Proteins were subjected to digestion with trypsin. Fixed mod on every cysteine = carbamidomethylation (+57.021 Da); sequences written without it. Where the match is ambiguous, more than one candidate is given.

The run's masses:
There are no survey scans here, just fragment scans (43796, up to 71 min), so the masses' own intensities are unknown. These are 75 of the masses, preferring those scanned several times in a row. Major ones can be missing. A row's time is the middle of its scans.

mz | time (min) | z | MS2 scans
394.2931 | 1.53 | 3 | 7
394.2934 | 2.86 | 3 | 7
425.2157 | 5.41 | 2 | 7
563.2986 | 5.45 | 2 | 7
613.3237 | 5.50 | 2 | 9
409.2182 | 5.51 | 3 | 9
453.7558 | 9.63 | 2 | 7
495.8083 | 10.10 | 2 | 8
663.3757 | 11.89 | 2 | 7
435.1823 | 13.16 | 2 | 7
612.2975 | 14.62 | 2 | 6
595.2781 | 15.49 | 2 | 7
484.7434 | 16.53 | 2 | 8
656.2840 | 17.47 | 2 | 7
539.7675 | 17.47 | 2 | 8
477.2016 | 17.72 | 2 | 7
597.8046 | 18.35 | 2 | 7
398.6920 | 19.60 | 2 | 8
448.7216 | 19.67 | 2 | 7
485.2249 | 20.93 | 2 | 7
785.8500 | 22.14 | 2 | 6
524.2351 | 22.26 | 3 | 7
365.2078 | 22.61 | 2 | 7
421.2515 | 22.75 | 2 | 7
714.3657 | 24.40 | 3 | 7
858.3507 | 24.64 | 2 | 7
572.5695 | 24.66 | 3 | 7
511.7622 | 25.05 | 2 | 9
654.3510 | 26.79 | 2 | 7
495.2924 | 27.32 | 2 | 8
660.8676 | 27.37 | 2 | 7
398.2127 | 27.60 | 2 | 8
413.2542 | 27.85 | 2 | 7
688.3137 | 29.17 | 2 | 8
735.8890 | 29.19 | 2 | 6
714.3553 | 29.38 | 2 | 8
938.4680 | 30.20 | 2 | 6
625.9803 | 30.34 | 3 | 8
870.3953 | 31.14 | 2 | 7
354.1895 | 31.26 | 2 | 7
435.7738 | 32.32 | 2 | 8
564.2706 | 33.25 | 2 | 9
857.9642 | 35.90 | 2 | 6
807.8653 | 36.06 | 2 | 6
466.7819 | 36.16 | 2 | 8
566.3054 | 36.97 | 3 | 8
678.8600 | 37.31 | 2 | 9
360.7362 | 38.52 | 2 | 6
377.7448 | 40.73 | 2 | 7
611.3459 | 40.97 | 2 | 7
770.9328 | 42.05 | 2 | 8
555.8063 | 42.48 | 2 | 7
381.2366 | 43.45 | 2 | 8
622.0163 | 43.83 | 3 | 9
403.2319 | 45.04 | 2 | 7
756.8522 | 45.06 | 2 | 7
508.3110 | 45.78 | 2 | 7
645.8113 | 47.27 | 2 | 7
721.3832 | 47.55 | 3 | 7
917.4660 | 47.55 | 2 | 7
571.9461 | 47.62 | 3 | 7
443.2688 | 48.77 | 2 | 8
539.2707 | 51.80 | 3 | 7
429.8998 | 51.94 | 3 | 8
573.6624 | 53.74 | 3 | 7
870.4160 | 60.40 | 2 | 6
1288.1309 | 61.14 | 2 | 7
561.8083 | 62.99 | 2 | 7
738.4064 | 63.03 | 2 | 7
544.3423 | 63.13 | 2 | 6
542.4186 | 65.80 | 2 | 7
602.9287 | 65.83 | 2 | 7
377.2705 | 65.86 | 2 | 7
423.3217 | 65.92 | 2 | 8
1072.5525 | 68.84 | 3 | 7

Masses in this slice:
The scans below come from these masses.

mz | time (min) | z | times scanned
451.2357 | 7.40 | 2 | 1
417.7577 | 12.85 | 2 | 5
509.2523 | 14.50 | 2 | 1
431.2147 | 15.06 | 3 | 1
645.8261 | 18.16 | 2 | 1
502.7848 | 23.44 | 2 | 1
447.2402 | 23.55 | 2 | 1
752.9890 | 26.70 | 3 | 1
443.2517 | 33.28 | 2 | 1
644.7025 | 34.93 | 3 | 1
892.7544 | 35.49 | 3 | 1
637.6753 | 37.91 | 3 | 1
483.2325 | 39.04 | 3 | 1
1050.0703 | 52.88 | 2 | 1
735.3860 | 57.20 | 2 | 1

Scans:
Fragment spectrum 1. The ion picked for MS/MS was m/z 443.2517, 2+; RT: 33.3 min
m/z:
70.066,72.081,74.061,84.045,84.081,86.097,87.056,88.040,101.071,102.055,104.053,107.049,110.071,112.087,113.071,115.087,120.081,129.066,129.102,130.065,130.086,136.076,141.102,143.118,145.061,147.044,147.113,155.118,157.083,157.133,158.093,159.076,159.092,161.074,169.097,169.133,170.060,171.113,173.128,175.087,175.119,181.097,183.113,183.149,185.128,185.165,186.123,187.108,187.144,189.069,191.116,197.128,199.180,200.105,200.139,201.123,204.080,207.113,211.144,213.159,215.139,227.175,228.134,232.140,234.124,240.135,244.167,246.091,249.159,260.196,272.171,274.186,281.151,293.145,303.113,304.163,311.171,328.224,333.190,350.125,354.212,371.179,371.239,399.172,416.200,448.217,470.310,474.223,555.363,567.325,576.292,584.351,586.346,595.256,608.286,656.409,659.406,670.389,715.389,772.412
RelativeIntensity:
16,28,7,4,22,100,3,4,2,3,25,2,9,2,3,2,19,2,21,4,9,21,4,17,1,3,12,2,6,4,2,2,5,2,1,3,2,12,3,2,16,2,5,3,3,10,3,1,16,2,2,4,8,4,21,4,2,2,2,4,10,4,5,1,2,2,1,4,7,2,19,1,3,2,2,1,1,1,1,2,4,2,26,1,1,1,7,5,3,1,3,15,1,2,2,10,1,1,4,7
Peptide candidates:
1) LGMNVPVR: 0.99
Assignments:
imm. P 70.066
imm. V 72.081
imm. L/I 86.097
imm. N 87.056
imm. M 104.053
imm. R-NH3 112.087
a2 143.118
y1-NH3 158.093
internal GM-CO 161.074
internal VP-CO 169.133
b2 171.113
y1 175.119
internal GM 189.069
internal VP 197.128
internal MN 246.091
y2 274.186
internal GMN 303.113
internal NVP 311.171
y3-NH3 354.212
y3 371.239
b4-NH3 399.172
b4 416.200
y4 470.310
y5-NH3 567.325
y5 584.351
y6 715.389
y7 772.412

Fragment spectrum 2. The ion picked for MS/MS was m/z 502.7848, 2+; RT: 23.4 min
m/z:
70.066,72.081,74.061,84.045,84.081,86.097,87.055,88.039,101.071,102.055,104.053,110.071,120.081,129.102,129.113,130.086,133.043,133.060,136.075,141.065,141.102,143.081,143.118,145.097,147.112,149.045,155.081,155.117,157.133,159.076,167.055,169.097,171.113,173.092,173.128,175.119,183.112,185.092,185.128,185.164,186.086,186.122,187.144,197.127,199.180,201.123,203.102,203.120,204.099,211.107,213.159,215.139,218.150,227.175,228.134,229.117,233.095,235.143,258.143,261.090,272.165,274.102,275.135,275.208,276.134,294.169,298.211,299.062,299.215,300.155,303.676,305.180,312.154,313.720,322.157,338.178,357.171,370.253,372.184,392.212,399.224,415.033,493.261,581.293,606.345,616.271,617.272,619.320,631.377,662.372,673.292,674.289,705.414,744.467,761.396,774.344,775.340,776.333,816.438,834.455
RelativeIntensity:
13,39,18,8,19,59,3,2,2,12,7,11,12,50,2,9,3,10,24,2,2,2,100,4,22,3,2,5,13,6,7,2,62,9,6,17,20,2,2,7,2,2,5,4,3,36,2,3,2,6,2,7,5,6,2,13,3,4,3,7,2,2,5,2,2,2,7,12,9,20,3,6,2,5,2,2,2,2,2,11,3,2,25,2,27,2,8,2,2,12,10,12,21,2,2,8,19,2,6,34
Peptide candidates:
1) AVEVITSSAK: 0.99
Assignments:
imm. V 72.081
imm. T 74.061
imm. E-H2O 84.045
imm. K-NH3 84.081
imm. L/I 86.097
imm. E 102.055
y1-H2O 129.102
y1-NH3 130.086
internal SA-H2O 141.065
a2 143.118
y1 147.112
internal SA 159.076
b2 171.113
internal VI-CO 185.164
internal IT-CO 187.144
internal IT-H2O 197.127
y2-NH3 201.123
internal VE-H2O 211.107
internal VI 213.159
internal IT 215.139
y2 218.150
internal VE 229.117
b3 300.155
y6++ 303.676
y3 305.180
y4 392.212
b4 399.224
y5 493.261
y6 606.345
y7 705.414
y8-H2O 816.438
y8 834.455

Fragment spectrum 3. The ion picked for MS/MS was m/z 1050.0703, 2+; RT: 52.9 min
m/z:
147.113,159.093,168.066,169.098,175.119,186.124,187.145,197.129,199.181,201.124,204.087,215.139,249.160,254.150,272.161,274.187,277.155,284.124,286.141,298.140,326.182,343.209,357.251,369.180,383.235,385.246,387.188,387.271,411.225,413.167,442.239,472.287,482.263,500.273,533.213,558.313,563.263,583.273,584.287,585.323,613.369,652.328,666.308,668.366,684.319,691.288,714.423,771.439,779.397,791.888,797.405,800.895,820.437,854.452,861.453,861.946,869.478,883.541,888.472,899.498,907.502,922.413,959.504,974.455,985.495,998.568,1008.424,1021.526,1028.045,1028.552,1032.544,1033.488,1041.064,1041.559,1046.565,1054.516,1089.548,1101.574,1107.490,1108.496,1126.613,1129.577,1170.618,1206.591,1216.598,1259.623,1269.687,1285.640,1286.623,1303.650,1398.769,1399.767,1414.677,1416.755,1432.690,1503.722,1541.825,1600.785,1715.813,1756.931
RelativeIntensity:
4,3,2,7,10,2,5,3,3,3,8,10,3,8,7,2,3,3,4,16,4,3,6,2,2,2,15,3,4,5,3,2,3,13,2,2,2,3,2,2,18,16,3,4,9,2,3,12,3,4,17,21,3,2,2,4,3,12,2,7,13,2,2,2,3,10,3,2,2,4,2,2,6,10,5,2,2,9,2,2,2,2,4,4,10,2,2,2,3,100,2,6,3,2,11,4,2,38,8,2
Peptide candidates:
1) LGDRLQFVGDDLLVTNPAR: 0.99
Assignments:
y1 175.119
b3 286.141
y3-NH3 326.182
y3 343.209
b4 442.239
y8 883.541
y16++ 907.502
y9 998.568
precursor-H2O++ 1041.064
precursor-NH3++ 1041.559
b10 1101.574
y11 1170.618
b11 1216.598
y12 1269.687
y13 1416.755
b14 1541.825
b16 1756.931

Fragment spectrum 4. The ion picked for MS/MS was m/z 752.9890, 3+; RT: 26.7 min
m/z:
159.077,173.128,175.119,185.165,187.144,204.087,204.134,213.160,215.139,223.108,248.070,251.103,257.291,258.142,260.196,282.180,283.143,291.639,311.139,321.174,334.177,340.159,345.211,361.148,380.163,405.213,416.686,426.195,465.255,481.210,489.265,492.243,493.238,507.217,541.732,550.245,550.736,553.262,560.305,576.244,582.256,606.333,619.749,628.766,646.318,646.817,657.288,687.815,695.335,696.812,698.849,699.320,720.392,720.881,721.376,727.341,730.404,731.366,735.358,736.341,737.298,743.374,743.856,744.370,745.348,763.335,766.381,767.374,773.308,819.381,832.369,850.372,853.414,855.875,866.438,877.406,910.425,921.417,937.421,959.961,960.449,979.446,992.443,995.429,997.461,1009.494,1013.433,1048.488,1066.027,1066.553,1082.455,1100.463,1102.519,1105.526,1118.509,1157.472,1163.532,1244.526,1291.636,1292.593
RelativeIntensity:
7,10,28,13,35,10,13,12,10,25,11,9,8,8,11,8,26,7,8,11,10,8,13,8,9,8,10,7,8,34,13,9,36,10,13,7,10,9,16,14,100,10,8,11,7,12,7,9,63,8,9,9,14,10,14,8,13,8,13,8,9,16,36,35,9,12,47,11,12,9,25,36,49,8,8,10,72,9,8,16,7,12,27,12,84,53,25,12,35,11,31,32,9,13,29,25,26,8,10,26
Peptide candidates:
1) PYTHTYSYSCSGSAITCSSK: 0.99
Assignments:
internal SA 159.077
internal IT-CO 187.144
internal IT 215.139
internal YS-CO 223.108
internal SC 248.070
internal YS 251.103
b5-H2O++ 291.639
y3 321.174
a3 334.177
internal THT 340.159
b7-H2O++ 416.686
y4 481.210
b8++ 507.217
b9-H2O++ 541.732
b9++ 550.736
y5 582.256
y6 695.335
b13-H2O++ 737.298
b6 763.335
y7 766.381
b7-H2O 832.369
b7 850.372
y8 853.414
y9 910.425
y10-H2O 979.446
b8-H2O 995.429
y10 997.461
b8 1013.433
b9-H2O 1082.455
b9 1100.463
y11 1157.472
y12 1244.526

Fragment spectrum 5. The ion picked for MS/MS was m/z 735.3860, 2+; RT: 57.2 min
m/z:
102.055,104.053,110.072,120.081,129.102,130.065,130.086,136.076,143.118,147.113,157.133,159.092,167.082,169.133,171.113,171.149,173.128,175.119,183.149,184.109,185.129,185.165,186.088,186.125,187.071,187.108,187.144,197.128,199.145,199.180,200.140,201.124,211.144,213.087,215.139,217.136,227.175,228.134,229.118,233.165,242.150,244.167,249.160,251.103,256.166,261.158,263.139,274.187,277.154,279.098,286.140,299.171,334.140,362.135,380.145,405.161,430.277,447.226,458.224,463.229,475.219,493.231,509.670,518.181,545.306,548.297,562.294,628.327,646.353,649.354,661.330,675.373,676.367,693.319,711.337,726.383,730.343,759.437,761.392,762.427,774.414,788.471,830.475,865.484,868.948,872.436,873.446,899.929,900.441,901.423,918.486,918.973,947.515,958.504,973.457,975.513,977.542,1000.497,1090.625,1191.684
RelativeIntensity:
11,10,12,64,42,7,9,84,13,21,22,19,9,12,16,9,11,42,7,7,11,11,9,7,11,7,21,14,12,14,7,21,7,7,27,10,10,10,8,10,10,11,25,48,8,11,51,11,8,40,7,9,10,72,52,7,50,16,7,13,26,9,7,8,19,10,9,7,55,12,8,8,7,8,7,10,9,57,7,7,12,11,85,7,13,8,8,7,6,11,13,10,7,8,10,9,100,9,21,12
Peptide candidates:
1) DYTLFALTDGVVR: 0.99
Assignments:
imm. F 120.081
imm. Y 136.076
internal AL-CO 157.133
internal VV-CO 171.149
y1 175.119
internal AL 185.129
internal TL-CO 187.144
internal TL-H2O 197.128
internal VV 199.145
internal TL 215.139
internal LF-CO 233.165
a2 251.103
internal GVV 256.166
internal LF 261.158
y2 274.187
b2 279.098
b3-H2O 362.135
b3 380.145
y4 430.277
b4-H2O 475.219
b4 493.231
y5 545.306
y6 646.353
b6-H2O 693.319
b6 711.337
precursor-H2O++ 726.383
y7 759.437
y8 830.475
y9 977.542
y10 1090.625
y11 1191.684

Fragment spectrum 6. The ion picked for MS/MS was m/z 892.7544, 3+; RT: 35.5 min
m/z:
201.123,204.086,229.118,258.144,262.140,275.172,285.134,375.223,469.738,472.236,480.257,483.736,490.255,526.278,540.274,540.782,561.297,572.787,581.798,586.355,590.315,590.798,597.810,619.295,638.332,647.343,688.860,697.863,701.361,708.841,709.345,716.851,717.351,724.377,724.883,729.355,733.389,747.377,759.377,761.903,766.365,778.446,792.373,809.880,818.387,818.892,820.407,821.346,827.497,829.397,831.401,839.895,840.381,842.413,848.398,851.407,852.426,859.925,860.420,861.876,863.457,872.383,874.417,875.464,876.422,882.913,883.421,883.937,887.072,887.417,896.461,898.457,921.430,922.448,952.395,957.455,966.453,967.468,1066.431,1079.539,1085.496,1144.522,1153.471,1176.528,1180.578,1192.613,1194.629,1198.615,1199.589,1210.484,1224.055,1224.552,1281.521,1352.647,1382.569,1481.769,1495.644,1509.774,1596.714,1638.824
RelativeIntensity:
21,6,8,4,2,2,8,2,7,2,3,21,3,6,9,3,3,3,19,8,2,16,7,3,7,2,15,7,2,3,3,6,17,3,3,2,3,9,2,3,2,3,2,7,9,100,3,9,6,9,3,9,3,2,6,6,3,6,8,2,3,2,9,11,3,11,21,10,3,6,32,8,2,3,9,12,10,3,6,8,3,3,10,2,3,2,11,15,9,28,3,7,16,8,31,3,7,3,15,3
Peptide candidates:
1) DLGTGKEQHITITAGSNMSDDEIDK with an M+1 precursor: 0.99
Assignments:
a2 201.123
b2 229.118
a3 258.144
y2 262.140
y3 375.223
internal QHIT 480.257
b9++ 483.736
b10++ 540.274
b11-H2O++ 581.798
b11++ 590.798
y5 619.295
b12-H2O++ 638.332
b12++ 647.343
b13-H2O++ 688.860
b13++ 697.863
b14-H2O++ 724.377
b14-NH3++ 724.883
b14++ 733.389
b15++ 761.903
y7 821.346
b8 829.397
y8 952.395
b9 966.453
y9 1066.431
b10 1079.539
y10 1153.471
b11 1180.578
y11 1210.484
y23++ 1224.055
y23++ 13C 1224.552
y12 1281.521
y13 1382.569
y14 1495.644
y15 1596.714

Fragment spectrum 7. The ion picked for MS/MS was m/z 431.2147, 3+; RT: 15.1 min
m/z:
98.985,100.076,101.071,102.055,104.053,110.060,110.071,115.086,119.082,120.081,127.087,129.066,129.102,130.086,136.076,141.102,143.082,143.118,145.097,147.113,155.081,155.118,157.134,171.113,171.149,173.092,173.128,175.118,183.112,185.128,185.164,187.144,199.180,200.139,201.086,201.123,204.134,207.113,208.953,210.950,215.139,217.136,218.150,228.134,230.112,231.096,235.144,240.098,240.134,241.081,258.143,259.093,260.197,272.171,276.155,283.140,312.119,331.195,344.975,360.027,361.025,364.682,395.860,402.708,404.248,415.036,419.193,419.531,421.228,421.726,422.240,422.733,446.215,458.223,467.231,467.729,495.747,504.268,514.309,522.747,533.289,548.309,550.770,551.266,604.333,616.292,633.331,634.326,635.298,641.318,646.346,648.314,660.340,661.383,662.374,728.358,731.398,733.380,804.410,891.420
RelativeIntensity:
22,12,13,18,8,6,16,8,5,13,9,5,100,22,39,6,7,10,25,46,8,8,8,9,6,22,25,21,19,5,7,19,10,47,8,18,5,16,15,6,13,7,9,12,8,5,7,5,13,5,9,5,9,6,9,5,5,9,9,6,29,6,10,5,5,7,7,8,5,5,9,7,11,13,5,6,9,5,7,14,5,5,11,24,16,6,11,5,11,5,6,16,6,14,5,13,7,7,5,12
Peptide candidates:
1) NLEEAEAEKEK with an M+2 precursor: 0.99
Assignments:
imm. E 102.055
y1-H2O 129.102
y1-NH3 130.086
y1 147.113
a2 200.139
b2 228.134
y2-H2O 258.143
y2 276.155
y7++ 402.708
y3 404.248
y8-H2O++ 458.223
y8++ 467.231
y8++ 13C 467.729
y9-H2O++ 522.747
y4 533.289
y5 604.333
y6 733.380
y7 804.410

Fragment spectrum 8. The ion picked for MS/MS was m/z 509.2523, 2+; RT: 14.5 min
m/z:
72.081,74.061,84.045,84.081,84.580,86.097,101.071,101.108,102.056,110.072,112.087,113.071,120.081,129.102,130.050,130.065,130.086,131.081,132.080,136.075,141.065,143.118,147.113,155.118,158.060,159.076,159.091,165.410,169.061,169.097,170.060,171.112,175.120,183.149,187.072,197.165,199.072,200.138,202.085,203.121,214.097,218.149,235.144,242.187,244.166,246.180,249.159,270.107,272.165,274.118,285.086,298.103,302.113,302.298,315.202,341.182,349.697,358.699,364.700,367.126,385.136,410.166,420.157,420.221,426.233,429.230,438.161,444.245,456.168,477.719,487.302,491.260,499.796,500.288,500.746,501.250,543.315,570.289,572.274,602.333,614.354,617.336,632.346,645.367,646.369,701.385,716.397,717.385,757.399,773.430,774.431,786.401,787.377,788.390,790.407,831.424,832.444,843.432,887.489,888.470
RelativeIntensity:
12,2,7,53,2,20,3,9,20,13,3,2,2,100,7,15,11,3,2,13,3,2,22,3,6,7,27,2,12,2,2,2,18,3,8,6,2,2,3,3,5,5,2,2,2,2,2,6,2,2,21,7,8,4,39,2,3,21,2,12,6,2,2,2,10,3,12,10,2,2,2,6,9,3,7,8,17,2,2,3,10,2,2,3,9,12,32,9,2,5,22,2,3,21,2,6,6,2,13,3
Peptide candidates:
1) EGESAVEPAK with an M+1 precursor: 0.99
Assignments:
imm. V 72.081
imm. E-H2O 84.045
imm. K-NH3 84.081
imm. K 101.108
a1 102.056
y1-H2O 129.102
y1-NH3 130.086
y1 147.113
a2 159.076
b2-H2O 169.061
b2 187.072
y2-H2O 200.138
y2 218.149
y5++ 272.165
b3-H2O 298.103
y3 315.202
b4-H2O 385.136
y4-H2O 426.233
y4 444.245
b5-H2O 456.168
y5 543.315
y6 614.354
y7 701.385

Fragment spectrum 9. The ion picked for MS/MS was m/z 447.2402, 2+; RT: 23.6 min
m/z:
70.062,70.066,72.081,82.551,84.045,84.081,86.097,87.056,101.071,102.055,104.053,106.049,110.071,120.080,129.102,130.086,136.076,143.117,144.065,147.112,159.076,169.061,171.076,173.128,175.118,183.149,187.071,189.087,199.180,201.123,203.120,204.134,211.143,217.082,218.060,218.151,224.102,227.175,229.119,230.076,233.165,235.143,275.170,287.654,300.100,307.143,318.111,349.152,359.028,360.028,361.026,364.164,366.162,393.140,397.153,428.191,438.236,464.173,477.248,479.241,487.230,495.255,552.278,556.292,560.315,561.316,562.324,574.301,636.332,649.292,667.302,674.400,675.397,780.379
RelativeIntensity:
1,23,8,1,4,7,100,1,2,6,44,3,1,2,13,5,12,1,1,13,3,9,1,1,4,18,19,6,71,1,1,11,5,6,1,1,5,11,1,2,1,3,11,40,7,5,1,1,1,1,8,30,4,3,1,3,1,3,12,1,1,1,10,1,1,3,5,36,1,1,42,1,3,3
Peptide candidates:
1) LIDGGYAGK: 0.99
Assignments:
imm. K-NH3 84.081
imm. L/I 86.097
y1-H2O 129.102
y1-NH3 130.086
imm. Y 136.076
y1 147.112
a2 199.180
internal ID-CO 201.123
y2 204.134
b2 227.175
internal ID 229.119
internal DGG 230.076
y3 275.170
internal GGYA 349.152
internal DGGY 393.140
y4 438.236
y5 495.255
y6 552.278
y7-H2O 649.292
y7 667.302

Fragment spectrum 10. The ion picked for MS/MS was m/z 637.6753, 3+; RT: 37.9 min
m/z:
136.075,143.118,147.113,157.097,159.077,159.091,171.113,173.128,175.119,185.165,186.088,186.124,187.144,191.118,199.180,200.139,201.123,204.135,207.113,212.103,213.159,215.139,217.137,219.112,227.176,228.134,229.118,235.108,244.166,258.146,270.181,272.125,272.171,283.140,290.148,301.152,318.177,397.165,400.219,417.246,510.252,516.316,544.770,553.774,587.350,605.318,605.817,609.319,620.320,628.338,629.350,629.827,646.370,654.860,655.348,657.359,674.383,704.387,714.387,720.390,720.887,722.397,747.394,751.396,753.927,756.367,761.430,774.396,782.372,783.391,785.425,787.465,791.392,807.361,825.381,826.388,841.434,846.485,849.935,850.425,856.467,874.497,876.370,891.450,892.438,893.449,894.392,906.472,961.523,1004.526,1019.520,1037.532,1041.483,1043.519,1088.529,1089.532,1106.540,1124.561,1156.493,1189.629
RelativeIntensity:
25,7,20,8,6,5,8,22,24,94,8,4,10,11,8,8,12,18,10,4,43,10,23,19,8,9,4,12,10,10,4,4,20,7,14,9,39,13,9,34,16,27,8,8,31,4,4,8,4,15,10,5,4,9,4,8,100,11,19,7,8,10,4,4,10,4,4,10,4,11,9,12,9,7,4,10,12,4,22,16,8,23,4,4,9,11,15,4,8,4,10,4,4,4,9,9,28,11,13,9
Peptide candidates:
1) VIVCHLGNGSSISAVVNGK: 0.99
Assignments:
internal LG-CO 143.118
y1 147.113
internal SA 159.077
internal LG 171.113
internal SI-CO 173.128
a2 185.165
y2-H2O 186.124
internal SI 201.123
y2 204.135
b2 213.159
internal SAV 258.146
internal AVV 270.181
y3-NH3 301.152
y3 318.177
internal VCH 397.165
y4-NH3 400.219
y4 417.246
b10-H2O++ 510.252
y5 516.316
b11-H2O++ 553.774
y6 587.350
b5 609.319
y7-NH3 657.359
y7 674.383
b6-H2O 704.387
y15++ 720.390
y15++ 13C 720.887
b6 722.397
y8 787.465
y16-H2O++ 791.392
y17-NH3++ 841.434
y17++ 849.935
y9 874.497
y18++ 906.472
y10 961.523
b10-H2O 1019.520
b10 1037.532
b11-H2O 1106.540
b11 1124.561
y13 1189.629

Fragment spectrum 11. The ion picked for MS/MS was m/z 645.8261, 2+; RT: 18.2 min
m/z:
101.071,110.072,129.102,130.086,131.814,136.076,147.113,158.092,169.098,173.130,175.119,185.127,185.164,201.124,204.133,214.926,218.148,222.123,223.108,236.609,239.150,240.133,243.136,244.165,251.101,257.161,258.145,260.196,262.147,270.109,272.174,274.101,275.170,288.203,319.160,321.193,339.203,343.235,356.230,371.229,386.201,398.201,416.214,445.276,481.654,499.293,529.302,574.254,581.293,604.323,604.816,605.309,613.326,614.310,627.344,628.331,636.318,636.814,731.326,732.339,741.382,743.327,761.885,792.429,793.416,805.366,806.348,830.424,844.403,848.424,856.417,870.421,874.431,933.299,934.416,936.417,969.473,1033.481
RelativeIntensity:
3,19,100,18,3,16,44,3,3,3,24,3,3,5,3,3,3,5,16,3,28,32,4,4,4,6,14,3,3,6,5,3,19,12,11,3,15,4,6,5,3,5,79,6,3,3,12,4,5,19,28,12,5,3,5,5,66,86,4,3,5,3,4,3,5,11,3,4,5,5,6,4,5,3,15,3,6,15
Peptide candidates:
1) QKVEM(+15.99)ELPGDK with an M+1 precursor: 0.99
Assignments:
a1 101.071
y1-H2O 129.102
y1-NH3 130.086
y1 147.113
b2-H2O 239.150
b2-NH3 240.133
b2 257.161
internal PGD 270.109
y3 319.160
b3-NH3 339.203
b3 356.230
y4-H2O 398.201
y4 416.214
y5 529.302
y10++ 581.293
precursor-CH4SO++ 613.326
precursor-H2O++ 636.318
precursor-NH3++ 636.814
y7 805.366
b7-H2O 856.417
y8-CH4SO 870.421
b7 874.431
y8 934.416
y9 1033.481

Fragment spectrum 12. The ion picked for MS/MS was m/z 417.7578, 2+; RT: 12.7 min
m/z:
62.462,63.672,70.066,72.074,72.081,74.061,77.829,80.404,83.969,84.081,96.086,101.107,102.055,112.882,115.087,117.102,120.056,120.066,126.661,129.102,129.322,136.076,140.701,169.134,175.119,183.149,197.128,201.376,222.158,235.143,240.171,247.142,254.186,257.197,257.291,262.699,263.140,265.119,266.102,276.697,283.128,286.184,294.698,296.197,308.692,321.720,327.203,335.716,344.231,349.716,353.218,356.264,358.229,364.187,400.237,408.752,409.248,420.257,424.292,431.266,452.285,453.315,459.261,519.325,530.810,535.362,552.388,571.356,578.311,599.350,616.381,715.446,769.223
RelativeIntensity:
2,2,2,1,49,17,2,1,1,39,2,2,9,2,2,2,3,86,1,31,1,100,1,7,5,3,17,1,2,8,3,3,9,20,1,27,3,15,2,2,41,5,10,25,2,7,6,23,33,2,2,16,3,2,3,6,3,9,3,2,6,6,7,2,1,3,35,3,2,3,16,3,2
Peptide candidates:
1) KKPVVYT: 0.70
Assignments:
imm. P 70.066
imm. V 72.081
imm. T 74.061
imm. K-NH3 84.081
a1 101.107
y1-H2O 102.055
y1 120.066
imm. Y 136.076
internal PV-CO 169.134
internal PV 197.128
internal VY-CO 235.143
b2-NH3 240.171
b2 257.197
internal VY 263.140
y2-H2O 265.119
b5++ 276.697
y2 283.128
internal PVV 296.197
b6-NH3++ 349.716
b6++ 358.229
y3-H2O 364.187
precursor-H2O++ 408.752
precursor-NH3++ 409.248
internal KPVV 424.292
b4 453.315
internal PVVY 459.261
b5-NH3 535.362
b5 552.388
y5 578.311
b6 715.446

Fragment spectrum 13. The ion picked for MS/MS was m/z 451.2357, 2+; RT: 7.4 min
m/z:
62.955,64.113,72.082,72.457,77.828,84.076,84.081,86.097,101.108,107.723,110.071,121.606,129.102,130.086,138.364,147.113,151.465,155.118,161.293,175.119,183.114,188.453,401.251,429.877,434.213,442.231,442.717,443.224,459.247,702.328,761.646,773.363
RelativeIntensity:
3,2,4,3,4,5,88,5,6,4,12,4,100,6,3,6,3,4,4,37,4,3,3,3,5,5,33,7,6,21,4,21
Peptide candidates:
1) KANEFHR: 0.65
Assignments:
imm. K-NH3 84.081
a1 101.108
imm. H 110.071
y1 175.119
b2-NH3 183.114
precursor-H2O++ 442.231
precursor-NH3++ 442.717
b4 443.224
y3 459.247
y5 702.328
y6 773.363

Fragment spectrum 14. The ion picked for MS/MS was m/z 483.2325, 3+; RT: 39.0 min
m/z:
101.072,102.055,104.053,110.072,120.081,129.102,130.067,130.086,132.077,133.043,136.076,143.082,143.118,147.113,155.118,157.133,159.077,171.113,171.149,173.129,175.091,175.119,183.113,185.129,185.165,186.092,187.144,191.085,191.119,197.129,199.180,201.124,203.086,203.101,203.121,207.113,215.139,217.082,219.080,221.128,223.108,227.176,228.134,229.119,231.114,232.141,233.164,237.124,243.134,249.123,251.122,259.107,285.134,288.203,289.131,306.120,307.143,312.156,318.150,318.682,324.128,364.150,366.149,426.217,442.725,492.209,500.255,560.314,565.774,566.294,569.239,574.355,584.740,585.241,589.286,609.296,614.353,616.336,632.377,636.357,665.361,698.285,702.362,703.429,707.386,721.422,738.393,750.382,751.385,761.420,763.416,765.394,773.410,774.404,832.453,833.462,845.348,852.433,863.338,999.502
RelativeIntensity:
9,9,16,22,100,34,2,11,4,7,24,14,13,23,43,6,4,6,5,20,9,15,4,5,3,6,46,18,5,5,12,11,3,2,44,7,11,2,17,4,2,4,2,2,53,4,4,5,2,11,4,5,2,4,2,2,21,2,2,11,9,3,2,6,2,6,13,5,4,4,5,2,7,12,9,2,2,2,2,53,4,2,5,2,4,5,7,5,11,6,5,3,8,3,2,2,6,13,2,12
Peptide candidates:
1) VMSMFTDPNHLR: 0.99
Assignments:
imm. M 104.053
imm. H 110.072
imm. F 120.081
y1 175.119
a2 203.121
b2 231.114
y2 288.203
b3 318.150
y5++ 318.682
internal FTD 364.150
internal SMF 366.149
y8++ 500.255
y9++ 565.774
y10++ 609.296
y5 636.357
y6 751.385
y7 852.433
y8 999.502

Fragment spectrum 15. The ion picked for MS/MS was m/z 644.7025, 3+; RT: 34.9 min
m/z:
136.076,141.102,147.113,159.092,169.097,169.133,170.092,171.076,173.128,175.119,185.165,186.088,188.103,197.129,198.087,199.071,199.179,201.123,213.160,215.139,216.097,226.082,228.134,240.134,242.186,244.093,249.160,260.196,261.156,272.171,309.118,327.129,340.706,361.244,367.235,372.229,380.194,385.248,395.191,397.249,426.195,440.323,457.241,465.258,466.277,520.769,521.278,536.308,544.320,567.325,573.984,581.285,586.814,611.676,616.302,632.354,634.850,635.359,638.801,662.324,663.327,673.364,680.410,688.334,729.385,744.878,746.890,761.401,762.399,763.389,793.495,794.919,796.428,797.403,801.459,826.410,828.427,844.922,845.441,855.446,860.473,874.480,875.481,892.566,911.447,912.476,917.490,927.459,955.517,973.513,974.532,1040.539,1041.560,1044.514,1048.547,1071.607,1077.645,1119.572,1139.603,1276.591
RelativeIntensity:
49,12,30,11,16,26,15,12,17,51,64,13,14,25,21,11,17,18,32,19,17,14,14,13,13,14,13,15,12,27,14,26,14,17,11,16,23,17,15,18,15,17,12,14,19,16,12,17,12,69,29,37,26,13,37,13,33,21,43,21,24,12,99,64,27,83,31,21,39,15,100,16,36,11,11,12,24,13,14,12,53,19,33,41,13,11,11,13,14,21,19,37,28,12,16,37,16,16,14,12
Peptide candidates:
1) VLKVNDGEGQVILTYKR: 0.80
2) VLKVNDGEGQVLLTYKR: 0.20
The sequence fits with Ile and with Leu.
Assignments (best match):
imm. Y 136.076
y1 175.119
a2 185.165
b2 213.160
internal GEG-H2O 226.082
internal GEG 244.093
y5++ 340.706
y6++ 397.249
b4 440.323
internal KVND 457.241
y3 466.277
b10++ 520.769
y4 567.325
y15+++ 573.984
y16+++ 611.676
y11++ 632.354
y5 680.410
y13++ 746.890
y6 793.495
y14++ 796.428
b8 855.446
y15++ 860.473
y7 892.566
b9 912.476
b10 1040.539
y9 1077.645
b11 1139.603

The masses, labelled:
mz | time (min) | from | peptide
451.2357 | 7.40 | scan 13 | KANEFHR (uncertain)
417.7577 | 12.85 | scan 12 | KKPVVYT (uncertain)
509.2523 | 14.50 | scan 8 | EGESAVEPAK with an M+1 precursor
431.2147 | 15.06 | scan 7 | NLEEAEAEKEK with an M+2 precursor
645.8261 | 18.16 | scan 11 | QKVEM(+15.99)ELPGDK with an M+1 precursor
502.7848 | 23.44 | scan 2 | AVEVITSSAK
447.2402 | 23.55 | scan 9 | LIDGGYAGK
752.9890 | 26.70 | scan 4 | PYTHTYSYSCSGSAITCSSK
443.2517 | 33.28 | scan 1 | LGMNVPVR
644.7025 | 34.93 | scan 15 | VLKVNDGEGQVILTYKR (I or L uncertain)
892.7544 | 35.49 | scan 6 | DLGTGKEQHITITAGSNMSDDEIDK with an M+1 precursor
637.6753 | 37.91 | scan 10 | VIVCHLGNGSSISAVVNGK
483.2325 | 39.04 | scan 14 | VMSMFTDPNHLR
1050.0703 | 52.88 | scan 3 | LGDRLQFVGDDLLVTNPAR
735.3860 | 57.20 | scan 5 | DYTLFALTDGVVR